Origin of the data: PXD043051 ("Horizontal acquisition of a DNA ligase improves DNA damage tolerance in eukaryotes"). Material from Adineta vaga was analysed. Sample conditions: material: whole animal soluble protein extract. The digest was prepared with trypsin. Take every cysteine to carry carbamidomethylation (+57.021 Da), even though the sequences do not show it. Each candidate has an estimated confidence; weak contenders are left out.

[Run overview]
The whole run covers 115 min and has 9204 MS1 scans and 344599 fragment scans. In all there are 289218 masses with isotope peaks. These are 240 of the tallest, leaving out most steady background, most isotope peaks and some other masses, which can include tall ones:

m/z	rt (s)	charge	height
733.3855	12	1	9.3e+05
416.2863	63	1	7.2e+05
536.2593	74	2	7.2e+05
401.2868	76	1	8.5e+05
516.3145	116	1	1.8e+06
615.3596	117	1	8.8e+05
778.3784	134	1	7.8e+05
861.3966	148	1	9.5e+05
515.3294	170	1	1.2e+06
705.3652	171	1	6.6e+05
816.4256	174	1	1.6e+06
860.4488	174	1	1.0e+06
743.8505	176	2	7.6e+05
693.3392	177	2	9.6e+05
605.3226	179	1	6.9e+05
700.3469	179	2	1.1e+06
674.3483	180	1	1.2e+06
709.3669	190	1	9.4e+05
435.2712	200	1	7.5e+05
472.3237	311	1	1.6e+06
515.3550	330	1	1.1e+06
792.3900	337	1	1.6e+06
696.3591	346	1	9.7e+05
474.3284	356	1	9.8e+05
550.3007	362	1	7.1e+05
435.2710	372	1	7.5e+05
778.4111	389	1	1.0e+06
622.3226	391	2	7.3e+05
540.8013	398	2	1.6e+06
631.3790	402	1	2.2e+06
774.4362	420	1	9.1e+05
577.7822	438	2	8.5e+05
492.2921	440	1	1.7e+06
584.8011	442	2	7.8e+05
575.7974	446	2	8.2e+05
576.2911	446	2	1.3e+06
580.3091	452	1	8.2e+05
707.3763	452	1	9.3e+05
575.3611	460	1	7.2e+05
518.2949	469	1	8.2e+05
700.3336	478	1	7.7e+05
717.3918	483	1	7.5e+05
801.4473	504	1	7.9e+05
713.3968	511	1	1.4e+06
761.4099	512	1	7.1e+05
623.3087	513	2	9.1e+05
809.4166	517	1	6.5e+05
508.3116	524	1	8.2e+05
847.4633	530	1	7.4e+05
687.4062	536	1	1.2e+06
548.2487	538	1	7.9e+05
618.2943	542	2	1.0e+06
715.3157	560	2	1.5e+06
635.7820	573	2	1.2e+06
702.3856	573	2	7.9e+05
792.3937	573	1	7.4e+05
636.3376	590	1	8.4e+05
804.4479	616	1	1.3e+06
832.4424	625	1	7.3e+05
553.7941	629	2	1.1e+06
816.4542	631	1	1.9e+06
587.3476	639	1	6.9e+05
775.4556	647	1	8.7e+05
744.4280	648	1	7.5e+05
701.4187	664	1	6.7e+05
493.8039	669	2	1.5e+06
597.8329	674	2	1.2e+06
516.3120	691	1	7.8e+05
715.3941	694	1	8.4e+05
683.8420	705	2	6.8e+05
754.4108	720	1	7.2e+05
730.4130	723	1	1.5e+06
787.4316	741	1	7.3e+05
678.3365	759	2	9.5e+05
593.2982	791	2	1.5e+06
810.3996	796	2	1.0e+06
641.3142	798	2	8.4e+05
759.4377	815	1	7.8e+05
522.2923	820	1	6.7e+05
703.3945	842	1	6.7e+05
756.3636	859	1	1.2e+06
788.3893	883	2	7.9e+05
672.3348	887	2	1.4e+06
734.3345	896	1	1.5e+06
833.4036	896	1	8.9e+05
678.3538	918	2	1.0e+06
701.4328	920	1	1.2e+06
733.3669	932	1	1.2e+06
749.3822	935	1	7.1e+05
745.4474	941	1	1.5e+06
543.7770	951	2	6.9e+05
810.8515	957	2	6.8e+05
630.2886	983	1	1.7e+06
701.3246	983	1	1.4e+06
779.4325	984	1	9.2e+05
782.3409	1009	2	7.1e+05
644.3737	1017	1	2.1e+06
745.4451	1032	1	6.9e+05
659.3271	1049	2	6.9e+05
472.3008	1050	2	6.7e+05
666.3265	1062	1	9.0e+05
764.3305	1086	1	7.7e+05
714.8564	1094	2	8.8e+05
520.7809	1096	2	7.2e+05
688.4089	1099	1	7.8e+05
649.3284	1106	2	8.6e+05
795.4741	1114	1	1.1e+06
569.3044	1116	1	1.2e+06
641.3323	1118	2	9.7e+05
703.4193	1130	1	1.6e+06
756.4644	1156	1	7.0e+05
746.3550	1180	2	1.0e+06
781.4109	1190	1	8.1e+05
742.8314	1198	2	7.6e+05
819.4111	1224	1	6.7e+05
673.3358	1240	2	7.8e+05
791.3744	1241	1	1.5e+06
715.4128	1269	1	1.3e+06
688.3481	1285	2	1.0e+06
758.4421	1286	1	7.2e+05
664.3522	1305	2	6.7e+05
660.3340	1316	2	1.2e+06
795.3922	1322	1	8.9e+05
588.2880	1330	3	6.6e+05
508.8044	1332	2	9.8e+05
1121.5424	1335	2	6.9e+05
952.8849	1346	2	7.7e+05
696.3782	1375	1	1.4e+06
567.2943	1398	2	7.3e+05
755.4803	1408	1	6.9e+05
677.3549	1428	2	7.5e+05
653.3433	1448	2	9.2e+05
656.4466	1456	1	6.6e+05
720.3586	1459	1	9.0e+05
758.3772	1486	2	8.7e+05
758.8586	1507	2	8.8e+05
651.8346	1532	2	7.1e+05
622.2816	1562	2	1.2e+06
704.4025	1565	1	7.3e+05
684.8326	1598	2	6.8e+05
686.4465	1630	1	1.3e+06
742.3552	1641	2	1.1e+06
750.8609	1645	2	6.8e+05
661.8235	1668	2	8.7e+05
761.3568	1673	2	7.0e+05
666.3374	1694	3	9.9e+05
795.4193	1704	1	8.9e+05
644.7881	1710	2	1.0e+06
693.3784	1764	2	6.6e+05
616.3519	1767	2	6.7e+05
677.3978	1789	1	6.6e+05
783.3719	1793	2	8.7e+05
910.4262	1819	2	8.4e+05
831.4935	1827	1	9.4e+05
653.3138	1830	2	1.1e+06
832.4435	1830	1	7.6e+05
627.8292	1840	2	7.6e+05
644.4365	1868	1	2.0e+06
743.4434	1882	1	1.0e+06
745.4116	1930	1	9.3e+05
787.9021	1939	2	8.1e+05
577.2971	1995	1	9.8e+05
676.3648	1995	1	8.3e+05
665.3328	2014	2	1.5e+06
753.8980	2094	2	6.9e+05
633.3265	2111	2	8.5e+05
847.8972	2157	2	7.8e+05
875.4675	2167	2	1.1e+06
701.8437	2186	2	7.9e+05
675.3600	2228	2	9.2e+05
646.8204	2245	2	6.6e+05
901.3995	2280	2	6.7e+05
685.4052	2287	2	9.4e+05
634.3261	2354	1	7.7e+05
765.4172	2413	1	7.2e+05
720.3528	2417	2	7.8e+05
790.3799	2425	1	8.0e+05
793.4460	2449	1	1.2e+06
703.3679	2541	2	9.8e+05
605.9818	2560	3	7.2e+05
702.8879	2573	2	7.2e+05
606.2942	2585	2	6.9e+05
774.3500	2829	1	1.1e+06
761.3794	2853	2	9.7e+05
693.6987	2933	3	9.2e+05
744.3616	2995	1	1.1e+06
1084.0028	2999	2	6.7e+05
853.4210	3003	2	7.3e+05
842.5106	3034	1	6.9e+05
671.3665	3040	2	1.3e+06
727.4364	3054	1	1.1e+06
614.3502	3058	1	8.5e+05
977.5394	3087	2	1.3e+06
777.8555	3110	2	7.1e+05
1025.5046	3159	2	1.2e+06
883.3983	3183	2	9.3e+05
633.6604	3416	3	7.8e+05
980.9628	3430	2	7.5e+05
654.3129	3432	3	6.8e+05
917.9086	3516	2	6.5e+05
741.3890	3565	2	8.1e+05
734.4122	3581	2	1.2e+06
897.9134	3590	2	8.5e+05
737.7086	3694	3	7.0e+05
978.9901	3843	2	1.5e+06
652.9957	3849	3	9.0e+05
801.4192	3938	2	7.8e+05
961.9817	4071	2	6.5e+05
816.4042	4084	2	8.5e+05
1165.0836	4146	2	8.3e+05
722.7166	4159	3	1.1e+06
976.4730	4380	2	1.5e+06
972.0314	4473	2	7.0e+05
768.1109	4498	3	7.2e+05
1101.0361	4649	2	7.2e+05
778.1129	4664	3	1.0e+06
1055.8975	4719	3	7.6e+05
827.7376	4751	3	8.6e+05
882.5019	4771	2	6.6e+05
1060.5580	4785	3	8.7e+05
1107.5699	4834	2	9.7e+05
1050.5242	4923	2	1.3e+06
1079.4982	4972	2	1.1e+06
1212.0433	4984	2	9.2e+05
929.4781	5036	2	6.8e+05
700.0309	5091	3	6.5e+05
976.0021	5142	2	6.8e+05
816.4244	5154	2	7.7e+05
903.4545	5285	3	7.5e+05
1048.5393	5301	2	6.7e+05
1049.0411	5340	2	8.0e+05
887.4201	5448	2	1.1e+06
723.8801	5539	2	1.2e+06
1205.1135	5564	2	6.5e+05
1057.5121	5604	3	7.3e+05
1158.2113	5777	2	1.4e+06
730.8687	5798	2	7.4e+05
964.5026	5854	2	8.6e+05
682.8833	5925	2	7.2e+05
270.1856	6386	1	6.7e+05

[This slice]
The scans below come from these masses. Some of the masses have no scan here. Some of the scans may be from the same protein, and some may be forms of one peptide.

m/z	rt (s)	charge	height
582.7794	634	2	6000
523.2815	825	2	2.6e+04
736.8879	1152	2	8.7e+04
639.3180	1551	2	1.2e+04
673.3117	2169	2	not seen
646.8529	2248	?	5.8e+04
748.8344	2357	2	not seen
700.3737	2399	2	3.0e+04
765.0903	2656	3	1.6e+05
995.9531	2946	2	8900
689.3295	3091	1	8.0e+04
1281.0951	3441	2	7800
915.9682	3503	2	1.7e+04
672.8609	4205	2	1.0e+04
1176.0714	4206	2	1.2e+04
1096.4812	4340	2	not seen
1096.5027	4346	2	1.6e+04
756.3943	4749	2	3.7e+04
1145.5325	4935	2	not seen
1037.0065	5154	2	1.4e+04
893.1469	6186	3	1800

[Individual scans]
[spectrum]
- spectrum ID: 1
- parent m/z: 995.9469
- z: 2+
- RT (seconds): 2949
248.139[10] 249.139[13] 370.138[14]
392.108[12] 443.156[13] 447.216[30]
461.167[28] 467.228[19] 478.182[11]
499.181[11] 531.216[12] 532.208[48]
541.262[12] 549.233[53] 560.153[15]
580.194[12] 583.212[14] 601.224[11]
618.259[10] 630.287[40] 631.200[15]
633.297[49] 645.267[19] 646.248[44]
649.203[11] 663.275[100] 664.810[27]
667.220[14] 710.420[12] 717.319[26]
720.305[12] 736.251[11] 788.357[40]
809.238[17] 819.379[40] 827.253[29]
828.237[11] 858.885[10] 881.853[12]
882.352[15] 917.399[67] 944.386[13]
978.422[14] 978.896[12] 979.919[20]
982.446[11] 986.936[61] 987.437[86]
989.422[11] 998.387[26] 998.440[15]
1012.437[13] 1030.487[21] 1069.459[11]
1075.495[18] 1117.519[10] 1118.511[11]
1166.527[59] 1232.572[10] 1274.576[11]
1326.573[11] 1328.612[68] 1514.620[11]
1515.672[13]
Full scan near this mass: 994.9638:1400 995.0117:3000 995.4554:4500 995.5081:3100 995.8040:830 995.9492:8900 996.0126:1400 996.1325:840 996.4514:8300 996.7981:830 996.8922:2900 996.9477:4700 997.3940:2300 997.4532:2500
Best candidate: QFSDANPNSIEASYYER (almost certain)
From: VWFA domain-containing protein (EDS130_LOCUS6349, A0A813V3T2, Adineta ricciae)
Fragment assignments:
ion	m/z
y3	467.23
y4	630.29
y5	717.32
y6	788.36
y7	917.40
y8	1030.49
y9	1117.52
y11	1328.61
y11^2+	664.81
b5	549.23
b6	663.28
b12	1274.58
b4-NH3	461.17
b5-H2O	531.22
b5-NH3	532.21
b6-H2O	645.27
b6-NH3	646.25
b9-NH3	944.39
a2	248.14
precursor-H2O^2+	986.94
precursor-NH3^2+	987.44
int(PNSIE)	541.26

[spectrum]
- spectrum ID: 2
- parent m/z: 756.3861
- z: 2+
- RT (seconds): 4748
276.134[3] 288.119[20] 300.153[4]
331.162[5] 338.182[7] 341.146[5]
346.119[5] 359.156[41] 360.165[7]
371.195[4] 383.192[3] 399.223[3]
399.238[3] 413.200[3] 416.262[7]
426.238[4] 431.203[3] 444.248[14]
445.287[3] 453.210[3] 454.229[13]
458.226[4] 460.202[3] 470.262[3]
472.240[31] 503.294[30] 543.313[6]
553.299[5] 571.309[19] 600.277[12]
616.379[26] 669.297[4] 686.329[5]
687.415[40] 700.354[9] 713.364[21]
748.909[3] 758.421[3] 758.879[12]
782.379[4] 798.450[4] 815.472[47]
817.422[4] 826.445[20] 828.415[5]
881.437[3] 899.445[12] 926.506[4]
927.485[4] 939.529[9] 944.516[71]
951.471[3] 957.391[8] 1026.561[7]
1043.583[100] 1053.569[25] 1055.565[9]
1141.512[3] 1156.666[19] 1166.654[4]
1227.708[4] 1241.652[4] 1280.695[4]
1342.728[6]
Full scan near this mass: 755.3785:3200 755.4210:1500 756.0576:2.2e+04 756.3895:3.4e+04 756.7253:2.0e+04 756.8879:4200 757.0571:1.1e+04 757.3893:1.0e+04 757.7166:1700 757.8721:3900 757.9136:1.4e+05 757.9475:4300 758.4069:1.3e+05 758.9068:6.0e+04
Best candidate: ACNINILLFDYR (almost certain)
From: Protein ABHD13 (OKA104_LOCUS23211, A0A819G9M9, Adineta steineri)
Fragment assignments:
ion	m/z
y2	338.18
y3	453.21
y4	600.28
y5	713.36
y6	826.45
y7	939.53
y7^2+	470.26
y8	1053.57
y9	1166.65
y10	1280.70
b3	346.12
b6	686.33
b6-NH3	669.30
b7-NH3	782.38

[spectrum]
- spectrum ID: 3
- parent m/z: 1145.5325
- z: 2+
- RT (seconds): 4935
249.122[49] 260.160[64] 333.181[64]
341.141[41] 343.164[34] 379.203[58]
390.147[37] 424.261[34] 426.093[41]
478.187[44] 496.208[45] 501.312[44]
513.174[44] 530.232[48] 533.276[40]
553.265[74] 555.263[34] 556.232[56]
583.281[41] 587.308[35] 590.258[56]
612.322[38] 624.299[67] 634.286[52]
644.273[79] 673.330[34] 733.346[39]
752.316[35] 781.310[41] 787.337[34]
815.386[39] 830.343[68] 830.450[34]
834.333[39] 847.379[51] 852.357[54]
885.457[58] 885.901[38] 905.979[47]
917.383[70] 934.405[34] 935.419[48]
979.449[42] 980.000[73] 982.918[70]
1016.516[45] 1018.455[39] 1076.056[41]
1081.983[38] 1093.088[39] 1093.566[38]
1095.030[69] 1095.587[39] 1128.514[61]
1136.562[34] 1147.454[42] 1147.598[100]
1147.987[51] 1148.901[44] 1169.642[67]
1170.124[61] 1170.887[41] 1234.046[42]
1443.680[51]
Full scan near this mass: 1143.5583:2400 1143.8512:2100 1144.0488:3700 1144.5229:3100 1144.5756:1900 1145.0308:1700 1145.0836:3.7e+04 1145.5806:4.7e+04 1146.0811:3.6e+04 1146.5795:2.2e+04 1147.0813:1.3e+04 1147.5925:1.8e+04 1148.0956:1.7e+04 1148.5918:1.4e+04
Best candidate: not identified

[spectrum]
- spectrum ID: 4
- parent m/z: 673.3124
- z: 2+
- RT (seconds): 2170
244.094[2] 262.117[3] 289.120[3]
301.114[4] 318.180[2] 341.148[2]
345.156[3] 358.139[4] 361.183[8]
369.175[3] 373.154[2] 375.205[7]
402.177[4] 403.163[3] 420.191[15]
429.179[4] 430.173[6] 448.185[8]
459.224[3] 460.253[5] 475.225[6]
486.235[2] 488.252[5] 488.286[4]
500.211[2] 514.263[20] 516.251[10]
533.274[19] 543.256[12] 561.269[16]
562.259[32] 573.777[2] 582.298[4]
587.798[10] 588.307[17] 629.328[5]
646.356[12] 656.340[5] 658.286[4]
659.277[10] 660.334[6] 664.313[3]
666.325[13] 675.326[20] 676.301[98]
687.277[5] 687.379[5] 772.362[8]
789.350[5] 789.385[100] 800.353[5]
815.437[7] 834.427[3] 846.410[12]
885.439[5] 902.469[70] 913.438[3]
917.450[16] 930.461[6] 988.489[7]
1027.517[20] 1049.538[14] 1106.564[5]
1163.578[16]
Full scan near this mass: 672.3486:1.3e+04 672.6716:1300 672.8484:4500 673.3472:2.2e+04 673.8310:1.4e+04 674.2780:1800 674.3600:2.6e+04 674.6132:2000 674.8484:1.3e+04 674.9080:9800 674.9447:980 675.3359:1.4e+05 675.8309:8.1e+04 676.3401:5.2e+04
Best candidate: none found

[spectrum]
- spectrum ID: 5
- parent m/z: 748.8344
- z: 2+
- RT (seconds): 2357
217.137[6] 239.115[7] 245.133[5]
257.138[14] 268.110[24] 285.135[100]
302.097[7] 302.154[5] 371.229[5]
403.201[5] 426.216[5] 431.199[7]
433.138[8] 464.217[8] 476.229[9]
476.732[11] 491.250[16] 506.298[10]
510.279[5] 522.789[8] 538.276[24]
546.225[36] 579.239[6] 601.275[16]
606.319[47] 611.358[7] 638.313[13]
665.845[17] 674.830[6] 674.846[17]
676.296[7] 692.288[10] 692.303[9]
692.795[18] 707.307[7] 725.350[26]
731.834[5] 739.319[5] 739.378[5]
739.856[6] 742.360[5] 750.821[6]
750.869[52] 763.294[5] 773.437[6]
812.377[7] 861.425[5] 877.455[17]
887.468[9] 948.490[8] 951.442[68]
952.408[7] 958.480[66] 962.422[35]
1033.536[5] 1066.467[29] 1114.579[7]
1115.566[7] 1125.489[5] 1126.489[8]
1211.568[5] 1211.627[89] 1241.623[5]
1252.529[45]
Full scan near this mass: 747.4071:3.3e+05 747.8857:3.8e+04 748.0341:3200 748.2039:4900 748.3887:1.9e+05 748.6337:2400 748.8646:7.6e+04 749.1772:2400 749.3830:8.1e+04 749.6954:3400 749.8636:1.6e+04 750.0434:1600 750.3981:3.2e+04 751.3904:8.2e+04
Best candidate: IMGEDPESFTQDK (almost certain)
From: Uncharacterized protein (EDS130_LOCUS16606, A0A814FSX2, Adineta ricciae)
Fragment assignments:
ion	m/z
y4	491.25
y5	638.31
y6	725.35
y8	951.44
y8^2+	476.23
y9	1066.47
y11	1252.53
y12^2+	692.29
b2	245.13
b3	302.15
b4	431.20
b5	546.23
a2	217.14
a4	403.20
int(GED)	302.10
int(MGED)	433.14
Likely co-fragmented peptide: FHPGVPIFHEGMK/2 at m/z 748.38, with b2 285.14, y4 464.22, b5 538.28, y5 601.28, y8 958.48, y10 1114.58, y11 1211.63

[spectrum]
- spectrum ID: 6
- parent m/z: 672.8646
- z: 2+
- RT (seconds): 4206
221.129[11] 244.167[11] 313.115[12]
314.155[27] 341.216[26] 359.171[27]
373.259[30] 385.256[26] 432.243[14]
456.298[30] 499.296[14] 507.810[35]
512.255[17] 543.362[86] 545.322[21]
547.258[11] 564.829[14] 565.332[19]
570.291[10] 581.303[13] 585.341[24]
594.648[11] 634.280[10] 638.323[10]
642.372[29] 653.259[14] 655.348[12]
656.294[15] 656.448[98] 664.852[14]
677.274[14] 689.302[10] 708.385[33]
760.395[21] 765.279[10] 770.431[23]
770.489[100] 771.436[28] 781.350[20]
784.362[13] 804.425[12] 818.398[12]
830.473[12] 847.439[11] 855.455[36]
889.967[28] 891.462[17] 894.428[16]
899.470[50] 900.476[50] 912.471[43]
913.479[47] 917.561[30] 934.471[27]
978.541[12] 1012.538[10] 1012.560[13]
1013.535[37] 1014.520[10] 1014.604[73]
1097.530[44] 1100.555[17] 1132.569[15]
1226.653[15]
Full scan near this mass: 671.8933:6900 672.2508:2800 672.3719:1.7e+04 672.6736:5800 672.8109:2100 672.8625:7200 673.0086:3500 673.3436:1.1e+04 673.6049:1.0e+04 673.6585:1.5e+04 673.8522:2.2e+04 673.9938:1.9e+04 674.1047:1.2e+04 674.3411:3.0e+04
Best candidate: ESNPFNLGIVVR (almost certain)
From: VWFA domain-containing protein (EDS130_LOCUS6349, A0A813V3T2, Adineta ricciae)
Fragment assignments:
ion	m/z
y3	373.26
y5	543.36
y6	656.45
y7	770.49
y8	917.56
y9	1014.60
y9^2+	507.81
y10^2+	564.83
b6	689.30
y9-NH3^2+	499.30
b3-H2O	313.12
b7-H2O	784.36
int(NPF)	359.17
y10^2+ M+1	565.33

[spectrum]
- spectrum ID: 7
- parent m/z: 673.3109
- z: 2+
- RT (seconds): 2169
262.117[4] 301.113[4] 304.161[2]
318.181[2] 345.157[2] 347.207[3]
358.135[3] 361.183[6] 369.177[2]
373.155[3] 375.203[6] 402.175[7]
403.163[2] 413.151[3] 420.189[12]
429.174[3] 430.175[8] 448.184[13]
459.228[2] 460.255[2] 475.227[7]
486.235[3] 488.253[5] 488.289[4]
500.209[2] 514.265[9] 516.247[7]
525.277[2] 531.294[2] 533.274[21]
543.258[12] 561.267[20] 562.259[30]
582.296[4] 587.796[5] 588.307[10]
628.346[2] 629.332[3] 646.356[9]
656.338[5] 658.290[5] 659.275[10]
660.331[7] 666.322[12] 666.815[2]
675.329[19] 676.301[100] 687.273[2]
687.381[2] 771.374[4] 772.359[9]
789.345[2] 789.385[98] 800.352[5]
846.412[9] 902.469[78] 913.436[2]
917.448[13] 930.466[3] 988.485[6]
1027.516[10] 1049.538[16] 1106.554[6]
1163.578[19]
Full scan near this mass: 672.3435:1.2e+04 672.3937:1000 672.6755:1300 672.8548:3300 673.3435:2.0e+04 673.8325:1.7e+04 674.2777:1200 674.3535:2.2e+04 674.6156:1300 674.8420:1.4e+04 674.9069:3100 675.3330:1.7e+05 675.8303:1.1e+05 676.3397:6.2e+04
Best candidate: unknown

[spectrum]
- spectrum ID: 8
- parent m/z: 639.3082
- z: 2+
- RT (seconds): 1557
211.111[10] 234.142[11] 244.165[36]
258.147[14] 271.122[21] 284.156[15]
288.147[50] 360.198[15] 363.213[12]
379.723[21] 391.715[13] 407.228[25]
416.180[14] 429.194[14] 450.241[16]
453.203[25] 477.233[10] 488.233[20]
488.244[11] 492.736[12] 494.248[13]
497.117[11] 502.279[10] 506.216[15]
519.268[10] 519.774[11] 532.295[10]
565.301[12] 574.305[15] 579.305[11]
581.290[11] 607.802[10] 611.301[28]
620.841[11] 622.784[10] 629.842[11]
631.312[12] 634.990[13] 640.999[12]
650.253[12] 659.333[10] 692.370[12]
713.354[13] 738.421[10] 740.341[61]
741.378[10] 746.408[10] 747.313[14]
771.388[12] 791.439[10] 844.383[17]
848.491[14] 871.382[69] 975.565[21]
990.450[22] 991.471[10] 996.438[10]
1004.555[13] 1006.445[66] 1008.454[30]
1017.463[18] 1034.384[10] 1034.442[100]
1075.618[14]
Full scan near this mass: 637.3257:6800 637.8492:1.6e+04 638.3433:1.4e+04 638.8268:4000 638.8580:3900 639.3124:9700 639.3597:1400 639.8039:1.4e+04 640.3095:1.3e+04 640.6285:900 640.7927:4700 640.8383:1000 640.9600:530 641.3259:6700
Best candidate: MRPPEEMYPK (almost certain)
From: Uncharacterized protein (EDS130_LOCUS16606, A0A814FSX2, Adineta ricciae)
Fragment assignments:
ion	m/z
y2	244.17
y3	407.23
y8	990.45
b2	288.15
b5	611.30
b6	740.34
b7	871.38
b8	1034.44
b2-NH3	271.12
a8	1006.45
int(PEEMY)	650.25

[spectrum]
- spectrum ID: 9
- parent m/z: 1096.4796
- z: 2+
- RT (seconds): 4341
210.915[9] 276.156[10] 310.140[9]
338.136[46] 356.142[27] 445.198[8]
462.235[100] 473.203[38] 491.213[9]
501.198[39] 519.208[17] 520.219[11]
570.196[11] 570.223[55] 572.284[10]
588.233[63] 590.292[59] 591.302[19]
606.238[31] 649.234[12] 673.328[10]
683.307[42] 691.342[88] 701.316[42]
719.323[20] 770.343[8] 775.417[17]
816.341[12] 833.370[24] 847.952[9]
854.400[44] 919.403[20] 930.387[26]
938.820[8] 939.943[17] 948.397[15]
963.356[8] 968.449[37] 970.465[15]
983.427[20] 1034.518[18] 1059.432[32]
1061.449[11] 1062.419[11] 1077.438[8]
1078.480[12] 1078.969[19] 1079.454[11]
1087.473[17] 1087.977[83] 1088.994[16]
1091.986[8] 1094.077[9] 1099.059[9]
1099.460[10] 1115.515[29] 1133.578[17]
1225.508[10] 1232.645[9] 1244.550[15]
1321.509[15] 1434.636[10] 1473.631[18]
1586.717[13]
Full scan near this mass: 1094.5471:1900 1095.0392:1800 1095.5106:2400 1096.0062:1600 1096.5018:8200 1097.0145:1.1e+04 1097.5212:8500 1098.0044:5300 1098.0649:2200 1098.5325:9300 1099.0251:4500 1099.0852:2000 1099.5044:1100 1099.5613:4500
Best candidate: EPD[Methyl]YSLNDEFNYTQWEK (more likely than not) or E[Methyl]PDYSLNDEFNYTQWEK (less likely)
The site of the modification is ambiguous.
From: Uncharacterized protein (EDS130_LOCUS16606, A0A814FSX2, Adineta ricciae)
Fragment assignments for the first candidate:
ion	m/z
y2	276.16
y3	462.24
y4	590.29
y5	691.34
y6	854.40
y7	968.45
y8	1115.52
y9	1244.55
y11	1473.63
y12	1586.72
y15^2+	983.43
b3	356.14
b4	519.21
b5	606.24
b6	719.32
b7	833.37
b8	948.40
b9	1077.44
y4-H2O	572.28
y5-H2O	673.33
b3-H2O	338.14
b4-H2O	501.20
b5-H2O	588.23
b6-H2O	701.32
b7-NH3	816.34
b8-H2O	930.39
b9-H2O	1059.43
b11-NH3	1321.51
a4	491.21
precursor-H2O^2+	1087.47
precursor-NH3^2+	1087.98

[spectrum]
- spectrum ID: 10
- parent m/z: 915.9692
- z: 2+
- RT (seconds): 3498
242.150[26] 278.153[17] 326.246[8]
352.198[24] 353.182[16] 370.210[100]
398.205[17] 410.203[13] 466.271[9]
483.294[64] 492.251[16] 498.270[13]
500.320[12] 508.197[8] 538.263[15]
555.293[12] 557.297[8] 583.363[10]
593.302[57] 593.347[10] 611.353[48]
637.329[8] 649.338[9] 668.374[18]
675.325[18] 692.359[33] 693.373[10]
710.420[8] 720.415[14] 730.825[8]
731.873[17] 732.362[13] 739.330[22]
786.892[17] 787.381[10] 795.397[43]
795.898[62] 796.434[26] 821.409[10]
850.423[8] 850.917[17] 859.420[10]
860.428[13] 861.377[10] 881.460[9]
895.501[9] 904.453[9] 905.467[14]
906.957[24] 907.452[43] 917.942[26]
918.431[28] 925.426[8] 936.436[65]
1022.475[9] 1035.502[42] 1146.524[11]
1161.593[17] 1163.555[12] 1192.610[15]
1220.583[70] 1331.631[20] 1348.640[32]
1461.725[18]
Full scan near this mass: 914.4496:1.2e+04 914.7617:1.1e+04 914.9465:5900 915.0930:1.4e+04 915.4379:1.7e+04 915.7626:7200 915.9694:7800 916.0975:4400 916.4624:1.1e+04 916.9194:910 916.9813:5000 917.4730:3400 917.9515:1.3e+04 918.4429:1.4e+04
Best candidate: IQQLQGQVDDVTEVMK (almost certain)
From: V-SNARE coiled-coil homology domain-containing protein (EDS130_LOCUS9239, A0A813YWI7, Adineta ricciae)
Fragment assignments:
ion	m/z
y2	278.15
y7	821.41
y8	936.44
y9	1035.50
y10	1163.56
y11	1220.58
y12	1348.64
y13	1461.73
y14^2+	795.40
y15^2+	859.42
b2	242.15
b3	370.21
b4	483.29
b5	611.35
b6	668.37
b7	796.43
b8	895.50
y8-H2O	918.43
y14-NH3^2+	786.89
y15-H2O^2+	850.42
y15-NH3^2+	850.92
b3-H2O	352.20
b3-NH3	353.18
b4-NH3	466.27
b5-H2O	593.35
precursor-H2O^2+	906.96
precursor-NH3^2+	907.45
int(QQLQ)	498.27
y14^2+ M+1	795.90

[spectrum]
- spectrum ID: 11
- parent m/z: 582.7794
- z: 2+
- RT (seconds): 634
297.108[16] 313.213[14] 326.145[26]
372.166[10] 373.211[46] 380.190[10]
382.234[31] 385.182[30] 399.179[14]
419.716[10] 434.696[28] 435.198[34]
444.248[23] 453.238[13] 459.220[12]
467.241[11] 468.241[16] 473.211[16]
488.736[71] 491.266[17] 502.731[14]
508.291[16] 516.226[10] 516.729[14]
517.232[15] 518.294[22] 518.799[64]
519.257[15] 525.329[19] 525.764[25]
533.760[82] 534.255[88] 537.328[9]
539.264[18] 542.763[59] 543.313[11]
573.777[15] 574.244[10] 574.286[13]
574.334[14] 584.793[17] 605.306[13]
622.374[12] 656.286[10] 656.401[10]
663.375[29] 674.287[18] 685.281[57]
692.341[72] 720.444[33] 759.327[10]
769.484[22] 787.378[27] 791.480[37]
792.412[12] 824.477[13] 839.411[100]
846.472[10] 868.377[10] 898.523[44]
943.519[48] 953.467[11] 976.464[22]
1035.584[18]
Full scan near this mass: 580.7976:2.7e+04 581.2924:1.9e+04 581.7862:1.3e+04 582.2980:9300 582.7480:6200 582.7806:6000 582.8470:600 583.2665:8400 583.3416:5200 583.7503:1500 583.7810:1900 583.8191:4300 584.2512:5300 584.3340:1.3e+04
Best candidate: STHFSNLCAK (almost certain)
From: VWFA domain-containing protein (EDS130_LOCUS6349, A0A813V3T2, Adineta ricciae)
Fragment assignments:
ion	m/z
y4	491.27
y5	605.31
y6	692.34
y7	839.41
y8	976.46
y8^2+	488.74
y9^2+	539.26
b3	326.15
b4	473.21
b6	674.29
b7	787.38
b6-H2O	656.29
b7-H2O^2+	385.18
precursor-H2O^2+	573.78
int(HFS)	372.17

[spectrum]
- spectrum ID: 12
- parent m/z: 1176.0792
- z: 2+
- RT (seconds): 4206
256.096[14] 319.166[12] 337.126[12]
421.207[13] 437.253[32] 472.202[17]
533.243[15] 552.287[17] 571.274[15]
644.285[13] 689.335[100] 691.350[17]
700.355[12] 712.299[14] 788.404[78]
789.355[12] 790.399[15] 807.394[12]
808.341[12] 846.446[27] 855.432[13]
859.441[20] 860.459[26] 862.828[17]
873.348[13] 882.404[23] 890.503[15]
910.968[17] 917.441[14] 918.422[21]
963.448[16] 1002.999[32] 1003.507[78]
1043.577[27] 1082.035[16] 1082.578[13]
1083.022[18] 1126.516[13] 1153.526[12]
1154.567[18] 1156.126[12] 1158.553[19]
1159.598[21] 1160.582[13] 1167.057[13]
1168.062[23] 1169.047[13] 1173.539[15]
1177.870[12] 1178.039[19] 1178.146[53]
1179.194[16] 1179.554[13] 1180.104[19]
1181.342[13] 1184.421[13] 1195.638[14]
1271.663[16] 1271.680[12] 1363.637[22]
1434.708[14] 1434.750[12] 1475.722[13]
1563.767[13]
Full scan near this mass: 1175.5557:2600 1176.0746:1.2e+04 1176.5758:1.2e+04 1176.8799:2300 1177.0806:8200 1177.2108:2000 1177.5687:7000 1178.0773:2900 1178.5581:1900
Best candidate: not identified

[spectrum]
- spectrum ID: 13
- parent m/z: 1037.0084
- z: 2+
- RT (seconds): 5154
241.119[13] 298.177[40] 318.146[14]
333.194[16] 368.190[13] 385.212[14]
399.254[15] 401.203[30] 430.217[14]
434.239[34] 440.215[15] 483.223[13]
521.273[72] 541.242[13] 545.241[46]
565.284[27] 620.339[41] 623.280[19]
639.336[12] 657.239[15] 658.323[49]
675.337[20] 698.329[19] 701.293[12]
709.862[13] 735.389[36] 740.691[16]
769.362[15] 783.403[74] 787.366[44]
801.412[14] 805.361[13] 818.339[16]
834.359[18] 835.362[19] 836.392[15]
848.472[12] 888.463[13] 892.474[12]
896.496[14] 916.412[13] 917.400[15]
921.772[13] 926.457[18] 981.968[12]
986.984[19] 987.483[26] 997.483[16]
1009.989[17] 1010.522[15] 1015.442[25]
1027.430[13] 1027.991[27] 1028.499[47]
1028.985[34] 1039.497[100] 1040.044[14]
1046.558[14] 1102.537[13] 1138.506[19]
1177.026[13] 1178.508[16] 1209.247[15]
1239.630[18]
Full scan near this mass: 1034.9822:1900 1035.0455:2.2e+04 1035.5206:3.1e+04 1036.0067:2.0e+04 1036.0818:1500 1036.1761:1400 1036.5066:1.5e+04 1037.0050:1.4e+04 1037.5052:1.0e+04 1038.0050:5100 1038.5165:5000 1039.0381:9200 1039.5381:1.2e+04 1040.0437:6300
Best candidate: TPVSCIEEFNLYVSTWK (almost certain)
From: VWFA domain-containing protein (EDS130_LOCUS6349, A0A813V3T2, Adineta ricciae)
Fragment assignments:
ion	m/z
y2	333.19
y3	434.24
y4	521.27
y5	620.34
y6	783.40
y7	896.50
y8	1010.52
b3	298.18
b4	385.21
b5	545.24
b6	658.32
b7	787.37
b8	916.41
y13-NH3^2+	836.39
b7-H2O	769.36
precursor-H2O^2+	1027.99
precursor-NH3^2+	1028.50

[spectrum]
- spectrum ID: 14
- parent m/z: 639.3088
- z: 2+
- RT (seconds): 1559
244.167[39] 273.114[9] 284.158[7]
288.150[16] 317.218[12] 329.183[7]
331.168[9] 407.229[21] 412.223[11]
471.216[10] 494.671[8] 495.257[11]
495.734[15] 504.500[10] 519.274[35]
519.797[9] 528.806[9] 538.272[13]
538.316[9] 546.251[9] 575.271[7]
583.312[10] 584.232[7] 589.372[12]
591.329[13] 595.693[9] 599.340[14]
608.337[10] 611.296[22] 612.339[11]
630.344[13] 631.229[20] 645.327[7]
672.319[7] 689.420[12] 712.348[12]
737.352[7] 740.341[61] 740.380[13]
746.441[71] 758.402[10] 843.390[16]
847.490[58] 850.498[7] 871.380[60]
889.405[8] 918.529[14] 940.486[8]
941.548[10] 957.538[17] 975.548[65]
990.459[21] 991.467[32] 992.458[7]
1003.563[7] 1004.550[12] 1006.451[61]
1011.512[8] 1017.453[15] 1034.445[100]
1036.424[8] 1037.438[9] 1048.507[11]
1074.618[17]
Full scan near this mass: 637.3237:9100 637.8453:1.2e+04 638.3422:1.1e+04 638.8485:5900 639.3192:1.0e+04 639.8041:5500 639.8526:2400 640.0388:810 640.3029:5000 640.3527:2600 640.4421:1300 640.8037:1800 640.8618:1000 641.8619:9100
The same precursor as scan 8 and at about the same time. The peaks in common include that scan's b2, b5, b6, b7, b8, y2, y3 and y8.
Best candidate: MRPPEEMYPK (almost certain)
From: Uncharacterized protein (EDS130_LOCUS16606, A0A814FSX2, Adineta ricciae)
Fragment assignments:
ion	m/z
y2	244.17
y3	407.23
y4	538.27
y8	990.46
y8^2+	495.73
b2	288.15
b5	611.30
b6	740.34
b7	871.38
b8	1034.45
a6	712.35
a7	843.39
a8	1006.45

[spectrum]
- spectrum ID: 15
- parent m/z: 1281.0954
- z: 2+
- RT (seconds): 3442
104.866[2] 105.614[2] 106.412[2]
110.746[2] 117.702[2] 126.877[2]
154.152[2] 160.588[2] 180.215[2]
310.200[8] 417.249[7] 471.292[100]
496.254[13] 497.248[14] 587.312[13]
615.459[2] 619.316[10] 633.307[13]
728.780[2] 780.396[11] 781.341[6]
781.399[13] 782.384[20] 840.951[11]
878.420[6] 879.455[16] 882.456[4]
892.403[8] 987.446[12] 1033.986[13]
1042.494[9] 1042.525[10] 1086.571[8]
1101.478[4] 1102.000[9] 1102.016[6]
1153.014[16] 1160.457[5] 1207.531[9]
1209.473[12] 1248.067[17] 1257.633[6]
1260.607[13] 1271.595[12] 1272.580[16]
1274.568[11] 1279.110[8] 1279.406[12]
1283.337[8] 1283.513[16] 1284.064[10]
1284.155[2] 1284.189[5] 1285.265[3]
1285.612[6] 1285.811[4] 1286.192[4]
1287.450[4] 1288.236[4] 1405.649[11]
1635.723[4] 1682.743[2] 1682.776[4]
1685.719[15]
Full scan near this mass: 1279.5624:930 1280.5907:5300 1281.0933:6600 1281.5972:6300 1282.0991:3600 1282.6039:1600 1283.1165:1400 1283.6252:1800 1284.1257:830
Best candidate: unassigned

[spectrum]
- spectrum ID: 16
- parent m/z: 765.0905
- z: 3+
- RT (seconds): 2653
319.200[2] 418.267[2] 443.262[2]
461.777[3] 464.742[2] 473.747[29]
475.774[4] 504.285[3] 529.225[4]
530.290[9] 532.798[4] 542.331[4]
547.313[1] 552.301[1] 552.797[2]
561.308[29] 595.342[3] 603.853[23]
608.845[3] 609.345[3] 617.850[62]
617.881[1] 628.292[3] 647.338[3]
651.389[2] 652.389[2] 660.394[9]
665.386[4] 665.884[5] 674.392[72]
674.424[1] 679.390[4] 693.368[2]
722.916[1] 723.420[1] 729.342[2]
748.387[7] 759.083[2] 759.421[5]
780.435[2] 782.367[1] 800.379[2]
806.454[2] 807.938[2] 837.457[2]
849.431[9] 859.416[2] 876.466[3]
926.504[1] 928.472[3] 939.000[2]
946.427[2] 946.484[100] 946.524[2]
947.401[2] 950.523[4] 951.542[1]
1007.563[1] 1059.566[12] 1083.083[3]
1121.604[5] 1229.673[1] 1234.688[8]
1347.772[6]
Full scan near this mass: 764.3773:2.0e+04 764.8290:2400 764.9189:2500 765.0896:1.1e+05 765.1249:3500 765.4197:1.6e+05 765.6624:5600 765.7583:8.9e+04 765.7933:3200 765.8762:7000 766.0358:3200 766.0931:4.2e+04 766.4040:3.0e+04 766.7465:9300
Best candidate: unidentified

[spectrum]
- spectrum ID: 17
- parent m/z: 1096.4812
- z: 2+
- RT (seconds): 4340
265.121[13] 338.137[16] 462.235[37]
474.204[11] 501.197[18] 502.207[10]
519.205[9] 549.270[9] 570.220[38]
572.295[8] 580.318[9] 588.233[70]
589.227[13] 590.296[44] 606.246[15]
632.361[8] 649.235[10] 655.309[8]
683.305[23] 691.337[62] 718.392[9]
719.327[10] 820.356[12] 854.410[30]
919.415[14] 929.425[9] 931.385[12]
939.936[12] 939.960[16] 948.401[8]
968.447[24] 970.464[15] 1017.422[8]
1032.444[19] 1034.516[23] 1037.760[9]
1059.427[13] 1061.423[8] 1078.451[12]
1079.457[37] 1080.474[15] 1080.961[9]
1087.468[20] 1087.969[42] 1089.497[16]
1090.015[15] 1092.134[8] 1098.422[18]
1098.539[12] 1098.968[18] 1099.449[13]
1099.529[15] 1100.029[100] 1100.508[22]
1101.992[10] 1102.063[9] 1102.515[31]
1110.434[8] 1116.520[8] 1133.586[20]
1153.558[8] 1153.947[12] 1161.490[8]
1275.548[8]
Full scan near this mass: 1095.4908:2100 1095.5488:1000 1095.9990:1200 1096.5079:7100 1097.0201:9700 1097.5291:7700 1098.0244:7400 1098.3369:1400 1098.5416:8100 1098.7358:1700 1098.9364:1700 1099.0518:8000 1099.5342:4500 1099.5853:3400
Best candidate: EPD[Methyl]YSLNDEFNYTQWEK (about even) or E[Methyl]PDYSLNDEFNYTQWEK (less likely)
The site of the modification is ambiguous.
From: Uncharacterized protein (EDS130_LOCUS16606, A0A814FSX2, Adineta ricciae)
Fragment assignments for the first candidate:
ion	m/z
y3	462.24
y4	590.30
y5	691.34
y6	854.41
y7	968.45
b4	519.21
b5	606.25
b6	719.33
b8	948.40
b3-H2O	338.14
b4-H2O	501.20
b5-H2O	588.23
b8-NH3	931.39
b9-H2O	1059.43
precursor-H2O^2+	1087.47
precursor-NH3^2+	1087.97

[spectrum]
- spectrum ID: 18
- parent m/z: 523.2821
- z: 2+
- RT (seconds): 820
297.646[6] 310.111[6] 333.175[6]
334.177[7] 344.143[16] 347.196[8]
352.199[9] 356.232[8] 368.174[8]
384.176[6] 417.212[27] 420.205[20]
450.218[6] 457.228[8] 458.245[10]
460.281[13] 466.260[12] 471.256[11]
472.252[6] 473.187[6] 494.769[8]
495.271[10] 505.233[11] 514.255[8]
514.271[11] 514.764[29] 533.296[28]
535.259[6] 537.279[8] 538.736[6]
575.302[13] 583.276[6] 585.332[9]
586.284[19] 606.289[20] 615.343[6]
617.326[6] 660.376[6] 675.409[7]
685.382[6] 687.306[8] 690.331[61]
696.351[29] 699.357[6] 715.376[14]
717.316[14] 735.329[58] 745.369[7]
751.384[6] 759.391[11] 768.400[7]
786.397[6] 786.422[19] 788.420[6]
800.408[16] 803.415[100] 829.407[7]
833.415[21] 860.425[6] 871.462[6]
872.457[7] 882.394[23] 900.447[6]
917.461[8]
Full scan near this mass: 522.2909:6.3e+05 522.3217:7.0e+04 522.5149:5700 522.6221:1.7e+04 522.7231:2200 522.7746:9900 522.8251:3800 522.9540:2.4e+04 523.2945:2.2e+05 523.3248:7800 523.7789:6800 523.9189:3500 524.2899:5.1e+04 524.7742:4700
Best candidate: GGKLDDLEAK (almost certain)
From: V-SNARE coiled-coil homology domain-containing protein (EDS130_LOCUS9239, A0A813YWI7, Adineta ricciae)
Fragment assignments:
ion	m/z
y3	347.20
y4	460.28
y5	575.30
y6	690.33
y7	803.42
y8^2+	466.26
y9^2+	494.77
b4	356.23
b5	471.26
b6	586.28
y7-NH3	786.40
precursor-H2O^2+	514.27
precursor-NH3^2+	514.76
int(LDD)	344.14
int(LDDL)	457.23
int(DDLE)	473.19

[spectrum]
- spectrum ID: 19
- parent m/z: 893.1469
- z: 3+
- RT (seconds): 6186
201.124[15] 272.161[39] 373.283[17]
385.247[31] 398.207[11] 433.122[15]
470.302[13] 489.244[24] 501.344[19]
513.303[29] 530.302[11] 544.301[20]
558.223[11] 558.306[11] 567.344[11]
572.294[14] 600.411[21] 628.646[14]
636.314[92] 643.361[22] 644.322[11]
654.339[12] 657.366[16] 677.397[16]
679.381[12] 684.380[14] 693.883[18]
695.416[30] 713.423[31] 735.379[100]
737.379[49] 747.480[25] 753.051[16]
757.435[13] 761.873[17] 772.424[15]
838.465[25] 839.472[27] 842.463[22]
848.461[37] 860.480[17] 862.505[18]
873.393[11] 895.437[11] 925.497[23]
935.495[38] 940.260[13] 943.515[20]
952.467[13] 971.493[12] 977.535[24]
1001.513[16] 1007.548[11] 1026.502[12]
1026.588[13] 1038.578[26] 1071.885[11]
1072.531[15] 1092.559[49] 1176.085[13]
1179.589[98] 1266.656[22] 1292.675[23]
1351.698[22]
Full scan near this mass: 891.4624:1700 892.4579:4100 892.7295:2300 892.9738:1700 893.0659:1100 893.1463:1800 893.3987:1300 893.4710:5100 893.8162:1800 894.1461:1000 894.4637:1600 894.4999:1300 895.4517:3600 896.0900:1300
Best candidate: SIAIQTVETILDTLSDDDFVQIIK (more likely than not) or SIAIQTVETILDTLSDDDFVQILK (less likely)
Mass alone cannot separate the I and L versions.
From: VWFA domain-containing protein (EDS130_LOCUS6349, A0A813V3T2, Adineta ricciae)
Fragment assignments for the first candidate:
ion	m/z
y3	373.28
y4	501.34
y5	600.41
y6	747.48
y7	862.51
y8	977.54
y9	1092.56
y10	1179.59
y11	1292.68
b2	201.12
b3	272.16
b4	385.25
b5	513.30
b7	713.42
b8	842.46
b9	943.52
b7-H2O	695.42
b9-H2O	925.50
b10-H2O	1038.58
int(SDDD)	433.12

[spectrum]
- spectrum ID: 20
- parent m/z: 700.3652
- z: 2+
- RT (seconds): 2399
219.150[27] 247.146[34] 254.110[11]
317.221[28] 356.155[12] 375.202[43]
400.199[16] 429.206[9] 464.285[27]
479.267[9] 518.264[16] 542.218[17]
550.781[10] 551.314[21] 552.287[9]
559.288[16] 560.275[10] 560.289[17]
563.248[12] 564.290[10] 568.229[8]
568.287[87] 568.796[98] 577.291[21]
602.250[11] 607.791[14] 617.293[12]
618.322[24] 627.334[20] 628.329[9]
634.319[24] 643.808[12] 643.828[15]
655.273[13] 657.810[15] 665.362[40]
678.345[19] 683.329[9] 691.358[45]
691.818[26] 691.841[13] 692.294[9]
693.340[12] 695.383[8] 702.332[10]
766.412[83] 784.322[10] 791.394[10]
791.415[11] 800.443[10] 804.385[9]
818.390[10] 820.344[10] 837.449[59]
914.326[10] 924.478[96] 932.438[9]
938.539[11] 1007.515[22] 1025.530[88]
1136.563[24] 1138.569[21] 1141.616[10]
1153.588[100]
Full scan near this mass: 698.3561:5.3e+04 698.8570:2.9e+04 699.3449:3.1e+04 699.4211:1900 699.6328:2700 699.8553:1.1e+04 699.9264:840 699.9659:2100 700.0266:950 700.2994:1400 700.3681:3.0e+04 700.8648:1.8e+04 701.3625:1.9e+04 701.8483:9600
Best candidate: FVQTSATNSFIGK (almost certain)
From: Uncharacterized protein (IZO911_LOCUS3600, A0A813P1B3, Adineta steineri)
Fragment assignments:
ion	m/z
y3	317.22
y4	464.29
y5	551.31
y6	665.36
y7	766.41
y8	837.45
y9	924.48
y10	1025.53
y11	1153.59
y11^2+	577.29
b2	247.15
b3	375.20
b6	634.32
y10-H2O	1007.52
y11-NH3	1136.56
y11-H2O^2+	568.29
y12-NH3^2+	618.32
b6-NH3	617.29
a2	219.15
precursor-H2O^2+	691.36
precursor-NH3^2+	691.84

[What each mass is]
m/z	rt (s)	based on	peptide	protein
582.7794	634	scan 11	STHFSNLCAK	VWFA domain-containing protein (A0A813V3T2)
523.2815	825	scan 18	GGKLDDLEAK	V-SNARE coiled-coil homology domain-containing protein (A0A813YWI7)
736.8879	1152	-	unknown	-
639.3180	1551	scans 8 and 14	MRPPEEMYPK	Uncharacterized protein (A0A814FSX2)
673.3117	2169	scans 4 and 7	unknown	-
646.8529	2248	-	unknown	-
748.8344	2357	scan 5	IMGEDPESFTQDK	Uncharacterized protein (A0A814FSX2)
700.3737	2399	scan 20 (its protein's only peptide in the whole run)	FVQTSATNSFIGK	Uncharacterized protein (A0A813P1B3) (rests on one peptide)
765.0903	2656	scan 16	unknown	-
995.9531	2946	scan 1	QFSDANPNSIEASYYER	VWFA domain-containing protein (A0A813V3T2)
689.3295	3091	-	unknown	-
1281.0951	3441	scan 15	unknown	-
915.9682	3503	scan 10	IQQLQGQVDDVTEVMK	V-SNARE coiled-coil homology domain-containing protein (A0A813YWI7)
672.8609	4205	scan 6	ESNPFNLGIVVR	VWFA domain-containing protein (A0A813V3T2)
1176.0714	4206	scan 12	unknown	-
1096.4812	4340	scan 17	EPD[Methyl]YSLNDEFNYTQWEK (site uncertain)	Uncharacterized protein (A0A814FSX2)
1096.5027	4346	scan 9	EPD[Methyl]YSLNDEFNYTQWEK (site uncertain)	Uncharacterized protein (A0A814FSX2)
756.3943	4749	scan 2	ACNINILLFDYR	Protein ABHD13 (A0A819G9M9)
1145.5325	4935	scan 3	unknown	-
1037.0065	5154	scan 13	TPVSCIEEFNLYVSTWK	VWFA domain-containing protein (A0A813V3T2)
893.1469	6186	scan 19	SIAIQTVETILDTLSDDDFVQIIK (I or L uncertain)	VWFA domain-containing protein (A0A813V3T2)

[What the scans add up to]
- Scans 1, 6, 11, 13 and 19: 5 peptides of VWFA domain-containing protein (EDS130_LOCUS6349, A0A813V3T2, Adineta ricciae). These scans cover residues 361-384, 784-795, 948-964, 1072-1081 and 1253-1269 of its 1442 residues.
- Scans 5, 8, 9, 14 and 17: 3 peptides of Uncharacterized protein (EDS130_LOCUS16606, A0A814FSX2, Adineta ricciae). These scans cover residues 110-122, 144-153 and 204-220 of its 294 residues.
- Scans 10 and 18: 2 peptides of V-SNARE coiled-coil homology domain-containing protein (EDS130_LOCUS9239, A0A813YWI7, Adineta ricciae). These scans cover residues 35-50 and 60-69 of its 125 residues.